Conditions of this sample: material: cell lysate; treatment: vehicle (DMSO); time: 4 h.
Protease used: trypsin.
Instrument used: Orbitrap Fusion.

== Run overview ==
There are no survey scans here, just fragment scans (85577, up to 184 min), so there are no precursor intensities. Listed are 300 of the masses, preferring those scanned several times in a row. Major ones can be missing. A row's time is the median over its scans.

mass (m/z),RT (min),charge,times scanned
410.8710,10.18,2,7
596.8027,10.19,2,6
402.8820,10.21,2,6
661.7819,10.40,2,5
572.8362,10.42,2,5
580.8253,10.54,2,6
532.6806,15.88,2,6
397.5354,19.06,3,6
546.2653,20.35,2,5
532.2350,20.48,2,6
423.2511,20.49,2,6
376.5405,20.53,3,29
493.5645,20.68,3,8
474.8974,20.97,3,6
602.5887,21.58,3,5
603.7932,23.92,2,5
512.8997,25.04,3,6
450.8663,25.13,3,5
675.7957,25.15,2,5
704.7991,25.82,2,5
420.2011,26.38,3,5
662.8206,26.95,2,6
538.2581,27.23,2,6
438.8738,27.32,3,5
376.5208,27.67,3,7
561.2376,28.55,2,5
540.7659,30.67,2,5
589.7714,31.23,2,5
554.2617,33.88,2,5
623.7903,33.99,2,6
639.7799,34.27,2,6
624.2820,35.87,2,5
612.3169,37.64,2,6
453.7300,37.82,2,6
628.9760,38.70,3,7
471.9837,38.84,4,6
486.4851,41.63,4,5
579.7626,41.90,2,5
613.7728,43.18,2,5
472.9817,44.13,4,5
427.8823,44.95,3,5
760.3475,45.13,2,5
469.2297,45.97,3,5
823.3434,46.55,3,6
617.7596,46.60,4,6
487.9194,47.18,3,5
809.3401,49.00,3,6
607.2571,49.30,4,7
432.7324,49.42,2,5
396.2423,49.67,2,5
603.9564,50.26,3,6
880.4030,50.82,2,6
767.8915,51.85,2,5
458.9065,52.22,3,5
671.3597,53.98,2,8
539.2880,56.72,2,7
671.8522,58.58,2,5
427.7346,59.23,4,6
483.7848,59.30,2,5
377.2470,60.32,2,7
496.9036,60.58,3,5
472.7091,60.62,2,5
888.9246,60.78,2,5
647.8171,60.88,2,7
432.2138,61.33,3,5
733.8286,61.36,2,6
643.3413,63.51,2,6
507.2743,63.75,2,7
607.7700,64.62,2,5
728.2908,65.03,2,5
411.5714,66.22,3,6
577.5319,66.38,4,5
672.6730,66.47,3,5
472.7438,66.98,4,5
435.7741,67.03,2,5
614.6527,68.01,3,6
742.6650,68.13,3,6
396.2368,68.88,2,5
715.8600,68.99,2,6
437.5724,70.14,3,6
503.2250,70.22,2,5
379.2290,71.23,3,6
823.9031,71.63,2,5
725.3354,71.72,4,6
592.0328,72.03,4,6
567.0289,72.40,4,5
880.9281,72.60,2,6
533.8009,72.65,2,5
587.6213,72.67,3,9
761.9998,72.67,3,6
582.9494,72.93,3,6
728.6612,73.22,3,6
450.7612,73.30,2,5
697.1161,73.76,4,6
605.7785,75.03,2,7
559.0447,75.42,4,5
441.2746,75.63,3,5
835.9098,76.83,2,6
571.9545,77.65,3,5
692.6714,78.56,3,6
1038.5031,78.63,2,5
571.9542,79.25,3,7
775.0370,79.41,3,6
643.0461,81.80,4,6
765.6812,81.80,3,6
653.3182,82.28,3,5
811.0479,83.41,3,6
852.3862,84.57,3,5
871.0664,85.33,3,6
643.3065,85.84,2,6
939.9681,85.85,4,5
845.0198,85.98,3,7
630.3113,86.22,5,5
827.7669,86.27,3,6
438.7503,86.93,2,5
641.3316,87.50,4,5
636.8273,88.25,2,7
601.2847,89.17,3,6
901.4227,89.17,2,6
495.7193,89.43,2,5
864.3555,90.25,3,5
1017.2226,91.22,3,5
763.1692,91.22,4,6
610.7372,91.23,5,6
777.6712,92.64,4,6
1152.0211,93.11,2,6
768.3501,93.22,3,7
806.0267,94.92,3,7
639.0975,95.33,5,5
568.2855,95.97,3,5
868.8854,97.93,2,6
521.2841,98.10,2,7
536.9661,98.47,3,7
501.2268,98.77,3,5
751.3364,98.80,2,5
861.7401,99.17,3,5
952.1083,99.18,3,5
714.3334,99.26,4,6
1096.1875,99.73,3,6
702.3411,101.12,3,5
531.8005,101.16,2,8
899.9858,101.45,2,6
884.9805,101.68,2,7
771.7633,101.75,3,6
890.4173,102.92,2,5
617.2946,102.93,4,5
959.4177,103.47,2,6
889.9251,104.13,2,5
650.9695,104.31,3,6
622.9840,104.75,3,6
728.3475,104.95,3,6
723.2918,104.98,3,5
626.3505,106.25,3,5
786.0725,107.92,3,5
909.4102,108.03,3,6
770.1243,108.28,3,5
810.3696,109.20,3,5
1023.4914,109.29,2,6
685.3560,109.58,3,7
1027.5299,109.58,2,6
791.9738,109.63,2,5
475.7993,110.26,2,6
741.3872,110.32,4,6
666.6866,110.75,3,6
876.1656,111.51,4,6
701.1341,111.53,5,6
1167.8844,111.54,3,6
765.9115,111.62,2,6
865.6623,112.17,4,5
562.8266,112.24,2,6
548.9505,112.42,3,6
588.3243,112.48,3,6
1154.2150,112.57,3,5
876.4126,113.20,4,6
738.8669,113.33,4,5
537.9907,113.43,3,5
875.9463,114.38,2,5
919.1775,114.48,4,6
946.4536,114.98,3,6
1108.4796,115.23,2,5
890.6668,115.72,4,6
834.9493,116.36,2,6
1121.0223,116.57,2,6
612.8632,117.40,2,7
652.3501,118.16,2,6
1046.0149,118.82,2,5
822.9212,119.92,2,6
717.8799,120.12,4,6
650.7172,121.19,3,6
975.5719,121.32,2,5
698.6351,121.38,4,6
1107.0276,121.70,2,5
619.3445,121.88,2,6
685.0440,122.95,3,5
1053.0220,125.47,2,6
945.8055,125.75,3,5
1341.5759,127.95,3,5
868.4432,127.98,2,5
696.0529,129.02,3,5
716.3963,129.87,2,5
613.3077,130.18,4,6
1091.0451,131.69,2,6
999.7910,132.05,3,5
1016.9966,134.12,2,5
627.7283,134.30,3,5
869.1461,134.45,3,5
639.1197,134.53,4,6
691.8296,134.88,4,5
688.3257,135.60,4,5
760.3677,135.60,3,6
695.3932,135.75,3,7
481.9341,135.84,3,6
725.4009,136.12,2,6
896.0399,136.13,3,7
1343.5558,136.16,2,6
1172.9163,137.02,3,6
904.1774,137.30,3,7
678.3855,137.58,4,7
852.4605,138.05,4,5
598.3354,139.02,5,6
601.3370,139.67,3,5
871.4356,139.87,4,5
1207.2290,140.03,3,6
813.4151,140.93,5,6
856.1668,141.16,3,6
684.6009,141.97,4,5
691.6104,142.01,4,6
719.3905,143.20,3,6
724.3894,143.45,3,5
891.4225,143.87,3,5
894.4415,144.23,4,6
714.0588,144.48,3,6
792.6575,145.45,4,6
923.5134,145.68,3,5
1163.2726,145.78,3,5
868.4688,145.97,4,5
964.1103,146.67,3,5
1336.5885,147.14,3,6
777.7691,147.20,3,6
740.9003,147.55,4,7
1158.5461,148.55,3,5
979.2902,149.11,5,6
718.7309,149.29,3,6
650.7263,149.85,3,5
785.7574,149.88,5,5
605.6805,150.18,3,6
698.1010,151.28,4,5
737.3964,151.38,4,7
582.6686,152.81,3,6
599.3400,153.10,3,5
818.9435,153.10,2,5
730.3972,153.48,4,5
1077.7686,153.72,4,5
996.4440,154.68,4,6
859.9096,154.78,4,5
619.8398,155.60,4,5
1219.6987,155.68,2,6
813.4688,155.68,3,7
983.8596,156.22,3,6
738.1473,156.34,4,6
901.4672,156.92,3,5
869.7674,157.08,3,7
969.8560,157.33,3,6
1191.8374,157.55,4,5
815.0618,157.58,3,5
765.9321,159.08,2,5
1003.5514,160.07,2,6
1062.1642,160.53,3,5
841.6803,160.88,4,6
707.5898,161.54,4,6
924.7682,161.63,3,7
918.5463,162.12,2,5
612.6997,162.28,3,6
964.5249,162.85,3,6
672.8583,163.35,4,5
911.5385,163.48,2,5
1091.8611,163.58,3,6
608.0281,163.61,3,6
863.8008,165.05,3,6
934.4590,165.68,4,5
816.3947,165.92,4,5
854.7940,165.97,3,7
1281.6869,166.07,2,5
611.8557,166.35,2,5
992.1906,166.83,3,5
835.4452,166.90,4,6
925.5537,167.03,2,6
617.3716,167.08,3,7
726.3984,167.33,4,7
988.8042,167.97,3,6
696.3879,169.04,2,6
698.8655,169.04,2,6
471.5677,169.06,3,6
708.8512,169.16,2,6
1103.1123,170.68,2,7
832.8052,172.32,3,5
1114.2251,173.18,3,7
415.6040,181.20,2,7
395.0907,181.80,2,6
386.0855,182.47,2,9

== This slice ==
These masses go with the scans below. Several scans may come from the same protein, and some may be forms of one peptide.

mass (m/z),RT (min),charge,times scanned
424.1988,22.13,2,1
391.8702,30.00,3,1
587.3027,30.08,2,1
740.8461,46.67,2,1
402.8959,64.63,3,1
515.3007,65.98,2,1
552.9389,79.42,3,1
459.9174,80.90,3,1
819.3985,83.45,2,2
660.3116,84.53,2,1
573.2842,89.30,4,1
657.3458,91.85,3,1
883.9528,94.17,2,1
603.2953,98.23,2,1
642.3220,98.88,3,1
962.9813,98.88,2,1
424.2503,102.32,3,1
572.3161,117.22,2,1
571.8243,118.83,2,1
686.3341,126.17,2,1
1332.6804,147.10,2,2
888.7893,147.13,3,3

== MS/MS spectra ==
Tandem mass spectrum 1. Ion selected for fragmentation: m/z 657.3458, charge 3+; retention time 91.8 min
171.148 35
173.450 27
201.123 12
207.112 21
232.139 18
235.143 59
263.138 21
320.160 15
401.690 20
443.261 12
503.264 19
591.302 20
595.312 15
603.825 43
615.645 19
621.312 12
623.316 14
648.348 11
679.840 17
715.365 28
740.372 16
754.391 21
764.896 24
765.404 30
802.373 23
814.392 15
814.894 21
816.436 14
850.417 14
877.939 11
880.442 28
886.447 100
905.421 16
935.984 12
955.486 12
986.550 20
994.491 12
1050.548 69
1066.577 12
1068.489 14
Peak assignments: y(2) +GR 232.139 | y(5) +LYD 623.316 | y(8) +ENK 994.491 | y(11)++ +HNI 679.840 | y(12)++ +A 715.365 | y(13)++ +V 764.896 | y(15)++ +GW 886.447 | y(15)+++ 591.302 | y(16)++ +V 935.984 | y(15)-NH3++ 877.939 | a(2) 171.148 | y(13)++ isotope 765.404
Ranking:
1) VVGWVAHNIENKLYDGR (secure, 99%)

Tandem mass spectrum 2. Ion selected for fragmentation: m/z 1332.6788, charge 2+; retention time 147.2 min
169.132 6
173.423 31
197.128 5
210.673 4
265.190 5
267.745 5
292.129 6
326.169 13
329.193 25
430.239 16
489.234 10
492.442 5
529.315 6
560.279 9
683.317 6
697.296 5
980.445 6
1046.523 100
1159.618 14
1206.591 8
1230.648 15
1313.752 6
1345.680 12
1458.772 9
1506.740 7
Peak assignments: y(3) +PGR 329.193 | y(4) +T 430.239 | y(5) +V 529.315 | y(10) 1046.523 | y(11) +L 1159.618 | y(12) +A 1230.648 | y(13) +D 1345.680 | y(14) +L 1458.772 | b(10) 1206.591 | internal PV-CO 169.132 | internal PV 197.128 | internal YQ 292.129 | internal PVE 326.169 | internal PVEY 489.234
Ranking:
1) LLPVEYAYQELDALPAGYEVTPGR (probable, 90%)

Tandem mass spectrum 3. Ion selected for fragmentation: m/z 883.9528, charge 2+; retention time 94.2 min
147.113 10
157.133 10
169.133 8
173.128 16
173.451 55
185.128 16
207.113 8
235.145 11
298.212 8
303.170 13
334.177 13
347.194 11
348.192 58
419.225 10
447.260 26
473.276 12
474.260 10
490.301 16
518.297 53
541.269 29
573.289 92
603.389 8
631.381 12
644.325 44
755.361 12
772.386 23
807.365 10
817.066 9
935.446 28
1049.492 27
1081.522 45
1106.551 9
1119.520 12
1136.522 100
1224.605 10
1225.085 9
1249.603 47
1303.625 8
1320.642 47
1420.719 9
Peak assignments: y(1) +K 147.113 | y(3) +AE 347.194 | y(5) +PE 573.289 | y(6) +A 644.325 | y(7) +Q 772.386 | y(8) +Y 935.446 | y(9) +N 1049.492 | y(10) +S 1136.522 | y(11) +I 1249.603 | y(12) +A 1320.642 | b(2) +AL 185.128 | b(3) +Y 348.192 | b(4) +V 447.260 | b(5) +A 518.297 | b(6) +I 631.381 | b(13) 1420.719 | y(7)-NH3 755.361 | y(12)-NH3 1303.625 | b(10)-NH3 1106.551 | a(2) 157.133 | a(5) 490.301 | a(6) 603.389 | internal YVA 334.177
Ranking:
1) ALYVAISNYQAPEAEK (secure, 99%)

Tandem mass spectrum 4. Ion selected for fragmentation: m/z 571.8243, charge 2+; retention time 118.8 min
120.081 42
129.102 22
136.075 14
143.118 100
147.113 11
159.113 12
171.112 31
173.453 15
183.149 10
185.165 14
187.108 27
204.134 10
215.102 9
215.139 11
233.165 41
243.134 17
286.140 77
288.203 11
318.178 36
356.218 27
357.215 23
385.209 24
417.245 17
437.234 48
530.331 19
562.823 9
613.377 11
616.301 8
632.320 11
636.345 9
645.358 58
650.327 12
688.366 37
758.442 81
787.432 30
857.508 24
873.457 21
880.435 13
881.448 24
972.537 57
Peak assignments: y(1) +K 147.113 | y(2) +G 204.134 | y(3) +N 318.178 | y(4) +V 417.245 | y(5) +L 530.331 | y(6) +D 645.358 | y(7) +L 758.442 | y(8) +V 857.508 | y(9) +D 972.537 | b(2) +GI 171.112 | b(3) +D 286.140 | b(4) +V 385.209 | y(1)-H2O 129.102 | y(2)-NH3 187.108 | a(2) 143.118 | a(4) 357.215 | parent-H2O++ 562.823 | internal DV 215.102
Ranking:
1) GIDVLDLVNGK (secure, 99%)

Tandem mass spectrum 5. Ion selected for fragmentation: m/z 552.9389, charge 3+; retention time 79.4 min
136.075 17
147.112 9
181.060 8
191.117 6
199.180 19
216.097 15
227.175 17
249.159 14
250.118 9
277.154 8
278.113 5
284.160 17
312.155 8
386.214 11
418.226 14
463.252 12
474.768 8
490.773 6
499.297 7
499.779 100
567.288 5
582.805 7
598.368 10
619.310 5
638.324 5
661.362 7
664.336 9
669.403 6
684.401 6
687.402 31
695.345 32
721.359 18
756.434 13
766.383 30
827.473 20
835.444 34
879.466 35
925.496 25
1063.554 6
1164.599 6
Peak assignments: y(1) +K 147.112 | y(6) 835.444 | y(6)++ 418.226 | y(7)++ +I 474.768 | y(8) +D 1063.554 | y(9) +T 1164.599 | y(9)++ 582.805 | y(10)++ +Y 664.336 | y(11)++ +N 721.359 | b(2) +SQ 216.097 | immonium Y 136.075
Ranking:
1) SQNYTDIPNKWYK (secure, 99%)
Likely also present: LIIAGASAYAR/2 at m/z 553.32, with b(2) 227.175 | y(5) 567.288 | y(6) 638.324 | y(7) 695.345 | y(8) 766.383 | y(9) 879.466

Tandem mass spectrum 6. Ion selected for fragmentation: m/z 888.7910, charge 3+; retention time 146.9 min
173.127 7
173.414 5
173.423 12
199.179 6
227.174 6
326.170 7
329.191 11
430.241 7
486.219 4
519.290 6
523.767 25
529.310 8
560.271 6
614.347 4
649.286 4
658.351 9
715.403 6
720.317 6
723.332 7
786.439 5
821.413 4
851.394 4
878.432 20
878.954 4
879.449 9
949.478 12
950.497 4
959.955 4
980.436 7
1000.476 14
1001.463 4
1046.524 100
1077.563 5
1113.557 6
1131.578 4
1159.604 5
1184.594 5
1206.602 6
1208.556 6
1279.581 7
Same neutral mass as scan 2, in a different charge state and at about the same time. The peaks in common include scan 2's b(10), y(3), y(4), y(5), y(10) and y(11).
Peak assignments: y(3) +PGR 329.191 | y(4) +T 430.241 | y(5) +V 529.310 | y(6) +E 658.351 | y(7) +Y 821.413 | y(8) +G 878.432 | y(9) +A 949.478 | y(10) +P 1046.524 | y(10)++ 523.767 | y(11) +L 1159.604 | b(2) +LL 227.174 | b(6) 715.403 | b(7) +A 786.439 | b(9) +YQ 1077.563 | b(10) +E 1206.602 | a(2) 199.179 | internal PVE 326.170 | internal QELD 486.219 | internal PVEYA 560.271 | internal PVEYAY 723.332
Ranking:
1) LLPVEYAYQELDALPAGYEVTPGR (secure, 99%)

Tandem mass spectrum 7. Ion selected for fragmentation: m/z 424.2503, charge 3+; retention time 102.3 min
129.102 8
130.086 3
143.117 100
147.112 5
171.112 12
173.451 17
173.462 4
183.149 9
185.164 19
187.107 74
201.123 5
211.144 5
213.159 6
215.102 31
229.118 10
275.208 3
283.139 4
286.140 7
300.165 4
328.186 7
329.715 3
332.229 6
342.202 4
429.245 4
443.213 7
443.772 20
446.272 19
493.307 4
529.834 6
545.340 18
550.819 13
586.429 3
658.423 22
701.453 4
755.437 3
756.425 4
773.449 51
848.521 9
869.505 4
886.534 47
Compared with scan 4, the neutral mass is about 128.10 Da heavier. The peaks in common include scan 4's b(2), b(3) and y(1). Shifted by that mass: scan 4's y(2) to 332.229 (y(3) here), y(3) to 446.272 (y(4) here), y(4) to 545.340 (y(5) here), y(5) to 658.423 (y(6) here), y(6) to 773.449 (y(7) here).
Peak assignments: y(1) +K 147.112 | y(2) +K 275.208 | y(3) +G 332.229 | y(4) +N 446.272 | y(5) +V 545.340 | y(6) +L 658.423 | y(6)++ 329.715 | y(7) +D 773.449 | y(8) +L 886.534 | y(8)++ 443.772 | y(9)++ +V 493.307 | y(10)++ +D 550.819 | b(2) +GI 171.112 | b(3) +D 286.140 | y(1)-H2O 129.102 | y(1)-NH3 130.086 | y(4)-NH3 429.245 | y(7)-H2O 755.437 | y(7)-NH3 756.425 | y(8)-NH3 869.505 | a(2) 143.117 | internal VL-CO 185.164 | internal DV-CO 187.107 | internal ID-CO 201.123 | internal VL 213.159 | internal DV 215.102 | internal ID 229.118 | internal NGK 300.165 | internal IDV 328.186 | internal LDL 342.202 | internal DVLD 443.213
Ranking:
1) GIDVLDLVNGKK (secure, 99%)

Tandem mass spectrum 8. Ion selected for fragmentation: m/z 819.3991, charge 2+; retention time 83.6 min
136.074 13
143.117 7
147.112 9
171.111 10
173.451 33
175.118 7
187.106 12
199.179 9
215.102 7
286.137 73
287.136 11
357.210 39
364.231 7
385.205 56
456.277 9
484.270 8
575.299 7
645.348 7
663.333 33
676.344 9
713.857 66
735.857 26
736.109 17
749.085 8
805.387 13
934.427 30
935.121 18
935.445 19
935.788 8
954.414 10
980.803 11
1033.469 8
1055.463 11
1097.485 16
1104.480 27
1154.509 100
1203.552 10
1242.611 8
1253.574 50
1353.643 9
Peak assignments: y(1) +K 147.112 | y(5) 575.299 | y(6) +T 676.344 | y(7) +E 805.387 | y(8) +E 934.427 | y(9) +Y 1097.485 | y(10) +G 1154.509 | y(11) +V 1253.574 | b(2) +VA 171.111 | b(3) +D 286.137 | b(4) +V 385.205 | b(5) +V 484.270 | a(2) 143.117 | a(4) 357.210 | a(5) 456.277 | internal DV-CO 187.106 | internal DV 215.102 | immonium Y 136.074
Ranking:
1) VADVVGYEETEEGIK (secure, 99%)

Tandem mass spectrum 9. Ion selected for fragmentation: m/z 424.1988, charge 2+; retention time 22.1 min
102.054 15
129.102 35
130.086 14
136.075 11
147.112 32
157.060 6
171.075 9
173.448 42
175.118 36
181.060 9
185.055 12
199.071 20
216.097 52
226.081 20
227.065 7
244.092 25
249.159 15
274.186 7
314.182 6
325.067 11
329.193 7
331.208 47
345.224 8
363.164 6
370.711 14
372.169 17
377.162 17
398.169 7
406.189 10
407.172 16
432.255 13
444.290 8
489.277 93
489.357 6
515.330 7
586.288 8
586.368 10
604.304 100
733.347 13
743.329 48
Peak assignments: y(1) +R 175.118 | y(2) +V 274.186 | y(3) +G 331.208 | y(4) +T 432.255 | y(5) +G 489.277 | y(6) +D 604.304 | y(7) +E 733.347 | b(2) +NE 244.092 | y(3)-NH3 314.182 | y(6)-H2O 586.288 | b(2)-H2O 226.081 | b(2)-NH3 227.065 | a(2) 216.097 | immonium E 102.054
Ranking:
1) NEDGTGVR (secure, 99%)

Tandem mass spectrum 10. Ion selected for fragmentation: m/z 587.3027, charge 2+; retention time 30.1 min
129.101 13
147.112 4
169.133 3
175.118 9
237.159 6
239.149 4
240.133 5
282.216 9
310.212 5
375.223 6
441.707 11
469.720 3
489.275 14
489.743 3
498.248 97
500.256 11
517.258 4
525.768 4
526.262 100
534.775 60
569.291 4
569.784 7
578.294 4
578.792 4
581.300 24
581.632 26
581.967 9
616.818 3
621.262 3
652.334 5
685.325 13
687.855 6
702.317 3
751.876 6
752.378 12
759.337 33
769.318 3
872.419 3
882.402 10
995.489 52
Peak assignments: y(1) +R 175.118 | y(5) 489.275 | b(6) 685.325 | b(9)-H2O 882.402 | b(9)-H2O++ 441.707 | parent-H2O++ 578.294 | parent-NH3++ 578.792
Ranking:
1) GLRNEDGTGVR (uncertain, 60%)
2) another sequence or form (uncertain, 40%)

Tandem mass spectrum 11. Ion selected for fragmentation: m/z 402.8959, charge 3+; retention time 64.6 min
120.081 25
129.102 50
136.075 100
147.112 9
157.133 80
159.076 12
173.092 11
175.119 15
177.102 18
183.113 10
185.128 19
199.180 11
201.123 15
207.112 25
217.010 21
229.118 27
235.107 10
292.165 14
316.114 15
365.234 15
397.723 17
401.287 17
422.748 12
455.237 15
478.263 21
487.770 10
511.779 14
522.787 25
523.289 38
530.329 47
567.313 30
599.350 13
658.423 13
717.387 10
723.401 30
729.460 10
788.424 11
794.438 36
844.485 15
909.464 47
Peak assignments: y(1) +K 147.112 | y(4) +YKE 567.313 | y(6) +GV 723.401 | y(7) +A 794.438 | y(7)++ 397.723 | y(8) +D 909.464 | y(8)++ 455.237 | y(9)++ +I 511.779 | b(2) +AL 185.128 | y(1)-H2O 129.102 | b(6)-H2O 523.289 | a(2) 157.133 | internal ID-CO 201.123 | internal ID 229.118 | internal YK 292.165 | immonium Y 136.075
Ranking:
1) ALIDAGVYKEK (secure, 99%)

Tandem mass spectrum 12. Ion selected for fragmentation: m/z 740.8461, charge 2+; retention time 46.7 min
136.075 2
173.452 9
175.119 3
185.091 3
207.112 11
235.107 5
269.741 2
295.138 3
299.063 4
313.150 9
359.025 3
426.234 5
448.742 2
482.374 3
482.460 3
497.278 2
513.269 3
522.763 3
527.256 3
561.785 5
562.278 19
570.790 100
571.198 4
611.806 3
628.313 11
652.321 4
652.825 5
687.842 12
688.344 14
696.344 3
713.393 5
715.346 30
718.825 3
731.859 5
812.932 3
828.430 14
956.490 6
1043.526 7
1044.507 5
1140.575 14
Peak assignments: no ion series assigned
Ranking: unknown

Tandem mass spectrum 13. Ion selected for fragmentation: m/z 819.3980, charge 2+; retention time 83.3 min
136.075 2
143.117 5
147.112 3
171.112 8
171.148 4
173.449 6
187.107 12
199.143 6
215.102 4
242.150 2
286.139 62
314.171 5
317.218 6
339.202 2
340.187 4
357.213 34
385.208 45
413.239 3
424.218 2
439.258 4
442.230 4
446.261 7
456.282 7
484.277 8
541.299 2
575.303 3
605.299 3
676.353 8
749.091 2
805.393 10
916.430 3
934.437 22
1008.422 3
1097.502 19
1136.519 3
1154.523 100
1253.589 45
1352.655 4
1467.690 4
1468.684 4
The same precursor as scan 8 and at about the same time. Recurring here: scan 8's y(1), y(5), y(6), y(7), y(8), y(9), y(10) and y(11).
Peak assignments: y(1) +K 147.112 | y(3) +GI 317.218 | y(4) +E 446.261 | y(5) +E 575.303 | y(6) +T 676.353 | y(7) +E 805.393 | y(8) +E 934.437 | y(9) +Y 1097.502 | y(10) +G 1154.523 | y(11) +V 1253.589 | y(12) +V 1352.655 | y(13) +D 1467.690 | b(2) +VA 171.112 | b(3) +D 286.139 | b(4) +V 385.208 | b(5) +V 484.277 | b(6) +G 541.299 | y(8)-H2O 916.430 | y(10)-H2O 1136.519 | a(2) 143.117 | a(4) 357.213 | a(5) 456.282 | internal VV-CO 171.148 | internal DV-CO 187.107 | internal VV 199.143 | internal DV 215.102 | internal DVV 314.171 | immonium Y 136.075 | y(13) isotope 1468.684
Ranking:
1) VADVVGYEETEEGIK (secure, 99%)

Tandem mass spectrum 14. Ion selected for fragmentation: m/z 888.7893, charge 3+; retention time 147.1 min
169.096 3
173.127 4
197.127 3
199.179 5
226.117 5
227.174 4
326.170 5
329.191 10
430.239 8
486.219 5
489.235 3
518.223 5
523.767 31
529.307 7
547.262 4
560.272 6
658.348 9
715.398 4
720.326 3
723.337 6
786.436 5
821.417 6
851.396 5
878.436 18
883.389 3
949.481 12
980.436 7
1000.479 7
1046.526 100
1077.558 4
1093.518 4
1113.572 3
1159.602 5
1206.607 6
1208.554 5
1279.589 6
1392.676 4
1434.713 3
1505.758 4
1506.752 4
Same neutral mass as scan 2, at another charge and at about the same time. The peaks in common include scan 2's b(10), y(3), y(4), y(5), y(10) and y(11).
Peak assignments: y(3) +PGR 329.191 | y(4) +T 430.239 | y(5) +V 529.307 | y(6) +E 658.348 | y(7) +Y 821.417 | y(8) +G 878.436 | y(9) +A 949.481 | y(10) +P 1046.526 | y(10)++ 523.767 | y(11) +L 1159.602 | b(2) +LL 227.174 | b(6) 715.398 | b(7) +A 786.436 | b(9) +YQ 1077.558 | b(10) +E 1206.607 | b(12) +LD 1434.713 | b(13) +A 1505.758 | a(2) 199.179 | internal PA 169.096 | internal PV 197.127 | internal PAG 226.117 | internal PVE 326.170 | internal QELD 486.219 | internal PVEY 489.235 | internal PAGYE 518.223 | internal PVEYA 560.272 | internal PVEYAY 723.337 | b(13) isotope 1506.752
Ranking:
1) LLPVEYAYQELDALPAGYEVTPGR (secure, 99%)

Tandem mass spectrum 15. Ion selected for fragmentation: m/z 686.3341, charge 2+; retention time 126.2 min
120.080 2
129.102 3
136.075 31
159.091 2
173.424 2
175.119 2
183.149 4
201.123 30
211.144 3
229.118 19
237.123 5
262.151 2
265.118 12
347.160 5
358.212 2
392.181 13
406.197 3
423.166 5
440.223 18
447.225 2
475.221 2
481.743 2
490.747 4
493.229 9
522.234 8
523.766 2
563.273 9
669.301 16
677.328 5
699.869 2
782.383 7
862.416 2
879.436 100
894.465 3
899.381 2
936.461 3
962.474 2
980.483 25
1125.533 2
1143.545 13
Peak assignments: y(1) +R 175.119 | y(2) +S 262.151 | y(3) +C[+58.0055] 423.166 | y(4) +V 522.234 | y(5) +F 669.301 | y(6) +L 782.383 | y(7) +P 879.436 | y(7)++ 440.223 | y(8) +T 980.483 | y(8)++ 490.747 | y(9) +Y 1143.545 | b(2) +DL 229.118 | b(3) +Y 392.181 | b(4) +T 493.229 | y(7)-NH3 862.416 | y(8)-H2O 962.474 | y(8)-H2O++ 481.743 | y(9)-H2O 1125.533 | y(9)-H2O++ 563.273 | b(4)-H2O 475.221 | a(2) 201.123 | parent-H2O++ 677.328 | internal PL-CO 183.149 | internal PL 211.144 | internal YT-CO 237.123 | internal YT 265.118 | internal PLF 358.212 | immonium F 120.080 | immonium Y 136.075
Ranking:
1) DLYTPLFVC[+58.0055]SR (probable, 90%)

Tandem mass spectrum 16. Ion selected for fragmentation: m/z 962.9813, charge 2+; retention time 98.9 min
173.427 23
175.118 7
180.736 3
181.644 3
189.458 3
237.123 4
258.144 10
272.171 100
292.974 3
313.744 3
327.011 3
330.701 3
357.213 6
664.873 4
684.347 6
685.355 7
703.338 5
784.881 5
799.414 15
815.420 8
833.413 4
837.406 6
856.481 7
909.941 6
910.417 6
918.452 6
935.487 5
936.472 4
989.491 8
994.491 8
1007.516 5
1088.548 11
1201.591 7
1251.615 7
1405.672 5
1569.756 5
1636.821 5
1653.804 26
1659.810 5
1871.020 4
Peak assignments: y(1) +R 175.118 | y(2) +P 272.171 | y(7) 837.406 | y(8) +V 936.472 | y(9) +A 1007.516 | y(11) +GH 1201.591 | y(13) +GF 1405.672 | y(13)++ 703.338 | y(14)++ +Y 784.881 | b(3) +SGL 258.144 | b(4) +V 357.213 | b(9) 918.452 | b(10) +A 989.491 | b(11) +V 1088.548 | b(12) +Y 1251.615 | b(16) 1653.804
Ranking:
1) SGLVYGFGHAVYTVSDPR (secure, 99%)

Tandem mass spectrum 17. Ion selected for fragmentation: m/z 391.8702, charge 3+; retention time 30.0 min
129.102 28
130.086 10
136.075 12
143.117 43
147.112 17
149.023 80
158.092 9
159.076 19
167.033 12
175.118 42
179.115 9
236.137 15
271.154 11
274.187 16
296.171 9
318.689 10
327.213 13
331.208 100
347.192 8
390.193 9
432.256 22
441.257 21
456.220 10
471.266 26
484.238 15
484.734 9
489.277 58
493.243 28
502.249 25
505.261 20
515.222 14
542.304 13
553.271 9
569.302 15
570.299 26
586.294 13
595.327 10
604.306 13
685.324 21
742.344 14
Relative to scan 9, the neutral mass is about 326.21 Da heavier. Recurring here: that scan's y(1), y(2), y(3), y(4), y(5) and y(6). Shifted by that mass: scan 9's b(2) to 570.299 (b(5) here).
Peak assignments: y(1) +R 175.118 | y(2) +V 274.187 | y(3) +G 331.208 | y(4) +T 432.256 | y(5) +G 489.277 | y(6) +D 604.306 | y(9)++ +RNE 502.249 | b(3) +GLR 327.213 | b(4) +N 441.257 | b(5) +E 570.299 | b(6) +D 685.324 | b(7) +G 742.344 | y(1)-NH3 158.092 | y(5)-H2O 471.266 | y(5)-H2O++ 236.137 | y(6)-H2O 586.294 | y(9)-H2O++ 493.243 | b(5)-NH3 553.271 | a(2) 143.117 | a(5) 542.304 | internal GT 159.076 | internal RNED 515.222
Ranking:
1) GLRNEDGTGVR (secure, 99%)

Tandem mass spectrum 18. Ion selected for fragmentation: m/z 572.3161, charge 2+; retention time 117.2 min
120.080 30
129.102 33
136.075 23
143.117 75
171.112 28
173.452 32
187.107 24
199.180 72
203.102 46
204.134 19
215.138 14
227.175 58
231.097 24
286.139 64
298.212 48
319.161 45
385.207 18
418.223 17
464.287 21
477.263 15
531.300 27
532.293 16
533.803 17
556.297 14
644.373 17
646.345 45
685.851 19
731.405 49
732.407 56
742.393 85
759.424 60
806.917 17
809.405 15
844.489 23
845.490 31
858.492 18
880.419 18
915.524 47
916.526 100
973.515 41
Compared with scan 4, the neutral mass is about 0.98 Da heavier. The peaks in common include that scan's b(2), b(3), b(4) and y(2). Shifted by that mass: scan 4's y(3) to 319.161, y(6) to 646.345, y(7) to 759.424, y(8) to 858.492, y(9) to 973.515.
Peak assignments: y(2) +GK 204.134 | y(3) +N[+0.9840] 319.161 | y(6) +DLV 646.345 | y(7) +L 759.424 | y(8) +V 858.492 | y(9) +D 973.515 | b(2) +GI 171.112 | b(3) +D 286.139 | b(4) +V 385.207 | y(1)-H2O 129.102 | y(2)-NH3 187.107 | y(7)-NH3 742.393 | a(2) 143.117
Ranking:
1) GIDVLDLVN[+0.9840]GK (secure, 99%)

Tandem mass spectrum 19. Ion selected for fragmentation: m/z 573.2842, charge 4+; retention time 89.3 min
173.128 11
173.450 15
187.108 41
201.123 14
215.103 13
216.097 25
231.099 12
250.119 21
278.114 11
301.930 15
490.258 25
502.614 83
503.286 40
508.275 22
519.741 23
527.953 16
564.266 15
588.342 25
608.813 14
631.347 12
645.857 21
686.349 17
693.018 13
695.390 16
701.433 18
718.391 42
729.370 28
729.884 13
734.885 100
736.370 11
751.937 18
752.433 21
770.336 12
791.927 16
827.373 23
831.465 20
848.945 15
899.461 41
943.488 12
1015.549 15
Against scan 5, the neutral mass is about 633.31 Da heavier. Recurring here: scan 5's b(2). Moved by the same mass, divided by the ion's charge: scan 5's y(6)++ to 734.885 (y(11)++ here), y(9)++ to 899.461 (y(14)++ here).
Peak assignments: y(7) 943.488 | y(10)++ +NKW 686.349 | y(11)++ +P 734.885 | y(11)+++ 490.258 | y(12)+++ +I 527.953 | y(13)++ +D 848.945 | y(14)++ +T 899.461 | b(2) +SQ 216.097
Ranking:
1) SQNYTDIPNKWYKEYNVK (probable, 90%)

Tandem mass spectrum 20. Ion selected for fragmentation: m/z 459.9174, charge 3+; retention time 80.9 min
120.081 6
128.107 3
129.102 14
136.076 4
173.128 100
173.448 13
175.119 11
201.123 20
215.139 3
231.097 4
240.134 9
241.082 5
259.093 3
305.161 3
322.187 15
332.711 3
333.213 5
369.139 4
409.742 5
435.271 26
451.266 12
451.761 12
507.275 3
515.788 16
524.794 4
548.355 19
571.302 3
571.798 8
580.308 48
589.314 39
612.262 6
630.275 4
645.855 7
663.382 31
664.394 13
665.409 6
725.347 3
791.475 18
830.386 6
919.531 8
Peak assignments: y(1) +R 175.119 | y(2) +F 322.187 | y(3) +L 435.271 | y(4) +I 548.355 | y(5) +D 663.382 | y(6) +K 791.475 | y(7) +Q 919.531 | y(8)++ +E 524.794 | y(9)++ +E 589.314 | y(10)++ +L 645.855 | b(2) +SL 201.123 | b(7) 830.386 | y(2)-NH3 305.161 | y(7)-H2O++ 451.266 | y(7)-NH3++ 451.761 | y(8)-H2O++ 515.788 | y(9)-H2O++ 580.308 | a(2) 173.128 | internal EE-CO 231.097 | internal EE-H2O 241.082 | internal EE 259.093 | immonium F 120.081
Ranking:
1) SLEEQKDILFR (secure, 99%)

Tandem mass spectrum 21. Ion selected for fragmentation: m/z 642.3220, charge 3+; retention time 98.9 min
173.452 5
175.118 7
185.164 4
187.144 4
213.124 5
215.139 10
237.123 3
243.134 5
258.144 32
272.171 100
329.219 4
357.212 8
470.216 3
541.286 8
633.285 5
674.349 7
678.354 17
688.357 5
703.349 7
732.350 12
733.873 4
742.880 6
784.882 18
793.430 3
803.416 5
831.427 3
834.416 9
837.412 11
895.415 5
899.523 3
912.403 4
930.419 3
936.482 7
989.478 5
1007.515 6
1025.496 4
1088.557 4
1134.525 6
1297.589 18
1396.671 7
The same neutral mass as scan 16, at another charge and at about the same time. Shared peaks include scan 16's b(11), y(1), y(2), y(7), y(8), y(9), y(13)++ and y(14)++.
Peak assignments: y(1) +R 175.118 | y(2) +P 272.171 | y(6) 674.349 | y(7) +Y 837.412 | y(8) +V 936.482 | y(9) +A 1007.515 | y(13)++ 703.349 | y(14)++ +Y 784.882 | y(15)++ +V 834.416 | b(3) +SGL 258.144 | b(4) +V 357.212 | b(10) 989.478 | b(11) +V 1088.557 | a(4) 329.219
Ranking:
1) SGLVYGFGHAVYTVSDPR (secure, 99%)

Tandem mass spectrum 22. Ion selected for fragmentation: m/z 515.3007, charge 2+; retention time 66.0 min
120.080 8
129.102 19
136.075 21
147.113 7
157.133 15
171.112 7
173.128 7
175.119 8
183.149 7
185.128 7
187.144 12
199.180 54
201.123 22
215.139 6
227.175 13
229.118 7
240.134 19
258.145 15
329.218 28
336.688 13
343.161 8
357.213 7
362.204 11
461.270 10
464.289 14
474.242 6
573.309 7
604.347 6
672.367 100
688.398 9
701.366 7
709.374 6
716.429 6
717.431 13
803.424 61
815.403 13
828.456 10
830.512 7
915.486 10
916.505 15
Peak assignments: y(1) +K 147.113 | y(3) +QS 362.204 | y(4) +V 461.270 | y(6) +NL 688.398 | y(7) +D 803.424 | y(8) +I 916.505 | b(2) +II 227.175 | y(1)-H2O 129.102 | a(2) 199.180 | internal IDN 343.161
Ranking:
1) IIDNLVQSK (secure, 99%)
Likely also present: ISGVPITEGR/2 at m/z 514.79, with y(1) 175.119 | b(2) 201.123 | b(3) 258.145 | b(4) 357.213 | y(6) 672.367 | y(8) 828.456 | y(9) 915.486

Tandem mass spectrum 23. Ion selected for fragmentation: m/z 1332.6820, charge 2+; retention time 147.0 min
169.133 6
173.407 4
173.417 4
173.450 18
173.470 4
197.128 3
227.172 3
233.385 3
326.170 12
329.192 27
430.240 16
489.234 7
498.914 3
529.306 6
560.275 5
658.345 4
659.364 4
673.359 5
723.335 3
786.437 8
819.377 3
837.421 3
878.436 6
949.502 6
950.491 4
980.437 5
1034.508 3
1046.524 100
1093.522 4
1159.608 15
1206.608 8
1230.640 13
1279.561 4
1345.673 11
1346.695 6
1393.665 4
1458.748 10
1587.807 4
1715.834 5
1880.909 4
The same neutral mass as scan 6, at another charge and at about the same time. Shared peaks include that scan's b(10), y(3), y(4), y(5), y(6), y(8), y(10) and y(11).
Peak assignments: y(3) +PGR 329.192 | y(4) +T 430.240 | y(5) +V 529.306 | y(6) +E 658.345 | y(8) +GY 878.436 | y(10) +PA 1046.524 | y(11) +L 1159.608 | y(12) +A 1230.640 | y(13) +D 1345.673 | y(14) +L 1458.748 | y(15) +E 1587.807 | y(16) +Q 1715.834 | b(2) +LL 227.172 | b(7) 786.437 | b(8) +Y 949.502 | b(10) +QE 1206.608 | internal PV-CO 169.133 | internal PV 197.128 | internal PVE 326.170 | internal PVEY 489.234 | internal PVEYAY 723.335
Ranking:
1) LLPVEYAYQELDALPAGYEVTPGR (secure, 99%)

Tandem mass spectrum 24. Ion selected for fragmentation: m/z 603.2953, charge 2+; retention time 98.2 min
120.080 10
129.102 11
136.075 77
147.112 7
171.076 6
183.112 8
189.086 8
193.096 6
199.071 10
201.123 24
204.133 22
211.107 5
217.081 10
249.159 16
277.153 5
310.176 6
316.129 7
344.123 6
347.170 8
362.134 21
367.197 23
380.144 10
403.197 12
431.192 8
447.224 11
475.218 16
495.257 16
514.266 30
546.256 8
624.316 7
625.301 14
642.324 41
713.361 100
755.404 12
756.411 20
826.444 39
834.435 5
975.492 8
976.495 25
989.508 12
Peak assignments: y(1) +K 147.112 | y(2) +G 204.133 | y(3) +Y 367.197 | y(4) +F 514.266 | y(5) +Q 642.324 | y(6) +A 713.361 | y(7) +L 826.444 | y(8) +Y 989.508 | y(8)++ 495.257 | b(2) +ES 217.081 | b(3) +Y 380.144 | y(1)-H2O 129.102 | y(5)-NH3 625.301 | b(2)-H2O 199.071 | b(3)-H2O 362.134 | b(4)-H2O 475.218 | b(5)-H2O 546.256 | a(2) 189.086 | internal YL-CO 249.159 | internal YL 277.153 | internal AQF 347.170 | immonium F 120.080 | immonium Y 136.075
Ranking:
1) ESYLAQFYGK (secure, 99%)

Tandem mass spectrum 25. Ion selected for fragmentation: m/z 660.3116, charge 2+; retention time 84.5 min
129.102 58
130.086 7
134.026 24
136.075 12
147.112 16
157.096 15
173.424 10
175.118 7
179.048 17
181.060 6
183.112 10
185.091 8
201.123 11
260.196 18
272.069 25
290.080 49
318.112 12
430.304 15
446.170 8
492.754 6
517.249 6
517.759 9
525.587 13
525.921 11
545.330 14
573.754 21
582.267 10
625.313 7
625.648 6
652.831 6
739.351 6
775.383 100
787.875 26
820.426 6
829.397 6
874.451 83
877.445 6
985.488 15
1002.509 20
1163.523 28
Peak assignments: y(1) +K 147.112 | y(2) +L 260.196 | y(4) +GI 430.304 | y(5) +D 545.330 | y(7) +DD 775.383 | y(8) +V 874.451 | y(9) +Q 1002.509 | y(10) +C[+58.0055] 1163.523 | y(10)++ 582.267 | b(2) +GV 157.096 | b(3) +C[+58.0055] 318.112 | b(4) +Q 446.170 | y(1)-NH3 130.086 | y(9)-NH3 985.488 | y(9)-H2O++ 492.754 | y(10)-NH3++ 573.754 | a(2) 129.102 | internal C[+58.0055]Q 290.080
Ranking:
1) GVC[+58.0055]QVDDDGILK (probable, 90%)

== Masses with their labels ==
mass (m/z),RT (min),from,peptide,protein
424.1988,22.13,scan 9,NEDGTGVR,Citrate synthase (A0AA41FIC0)
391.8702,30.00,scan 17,GLRNEDGTGVR,Citrate synthase (A0AA41FIC0)
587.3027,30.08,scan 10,GLRNEDGTGVR (uncertain),"Citrate synthase (A0AA41FIC0), if the peptide is right"
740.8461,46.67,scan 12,not assigned,-
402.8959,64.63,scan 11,ALIDAGVYKEK,Sugar phosphate nucleotidyltransferase (A0ABV1D5H9)
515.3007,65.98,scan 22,IIDNLVQSK,Sugar phosphate nucleotidyltransferase (A0ABV1D5H9)
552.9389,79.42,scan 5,SQNYTDIPNKWYK,Citrate synthase (A0AA41FIC0)
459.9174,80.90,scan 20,SLEEQKDILFR,L-glyceraldehyde 3-phosphate reductase (A0AA41FKH5)
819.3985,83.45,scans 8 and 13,VADVVGYEETEEGIK,Citrate synthase (A0AA41FIC0)
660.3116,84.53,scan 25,GVC[+58.0055]QVDDDGILK,Sugar phosphate nucleotidyltransferase (A0ABV1D5H9)
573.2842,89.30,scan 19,SQNYTDIPNKWYKEYNVK,Citrate synthase (A0AA41FIC0)
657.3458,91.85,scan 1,VVGWVAHNIENKLYDGR,a variant or close relative of Citrate synthase (A0AA41FIC0)
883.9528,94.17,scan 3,ALYVAISNYQAPEAEK,L-glyceraldehyde 3-phosphate reductase (A0AA41FKH5)
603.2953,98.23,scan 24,ESYLAQFYGK,Citrate synthase (A0AA41FIC0)
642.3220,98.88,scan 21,SGLVYGFGHAVYTVSDPR,Citrate synthase (A0AA41FIC0)
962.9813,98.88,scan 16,SGLVYGFGHAVYTVSDPR,Citrate synthase (A0AA41FIC0)
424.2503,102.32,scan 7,GIDVLDLVNGKK,Citrate synthase (A0AA41FIC0)
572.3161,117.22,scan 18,GIDVLDLVN[+0.9840]GK,Citrate synthase (A0AA41FIC0)
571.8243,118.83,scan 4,GIDVLDLVNGK,Citrate synthase (A0AA41FIC0)
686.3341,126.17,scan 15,DLYTPLFVC[+58.0055]SR,Citrate synthase (A0AA41FIC0)
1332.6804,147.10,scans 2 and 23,LLPVEYAYQELDALPAGYEVTPGR,Sugar phosphate nucleotidyltransferase (A0ABV1D5H9)
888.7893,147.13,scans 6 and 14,LLPVEYAYQELDALPAGYEVTPGR,Sugar phosphate nucleotidyltransferase (A0ABV1D5H9)

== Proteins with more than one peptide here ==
- Scans 1, 4, 5, 7, 8, 9, 13, 15, 16, 17, 18, 19, 21 and 24: 11 peptides of Citrate synthase (ABID13_001113, A0AA41FIC0, Enterocloster citroniae) or of its close relatives. Scan 10 may belong here too.
- Scans 2, 6, 11, 14, 22, 23 and 25: 4 peptides of Sugar phosphate nucleotidyltransferase (WMQ36_11645, A0ABV1D5H9, Enterocloster hominis). These scans cover residues 73-96, 171-182, 255-263 and 294-304 of its 307 residues.
- Scans 3 and 20: 2 peptides of L-glyceraldehyde 3-phosphate reductase (GPL26_23700, A0AA41FKH5, Enterocloster citroniae). These scans cover residues 40-50 and 162-177 of its 330 residues.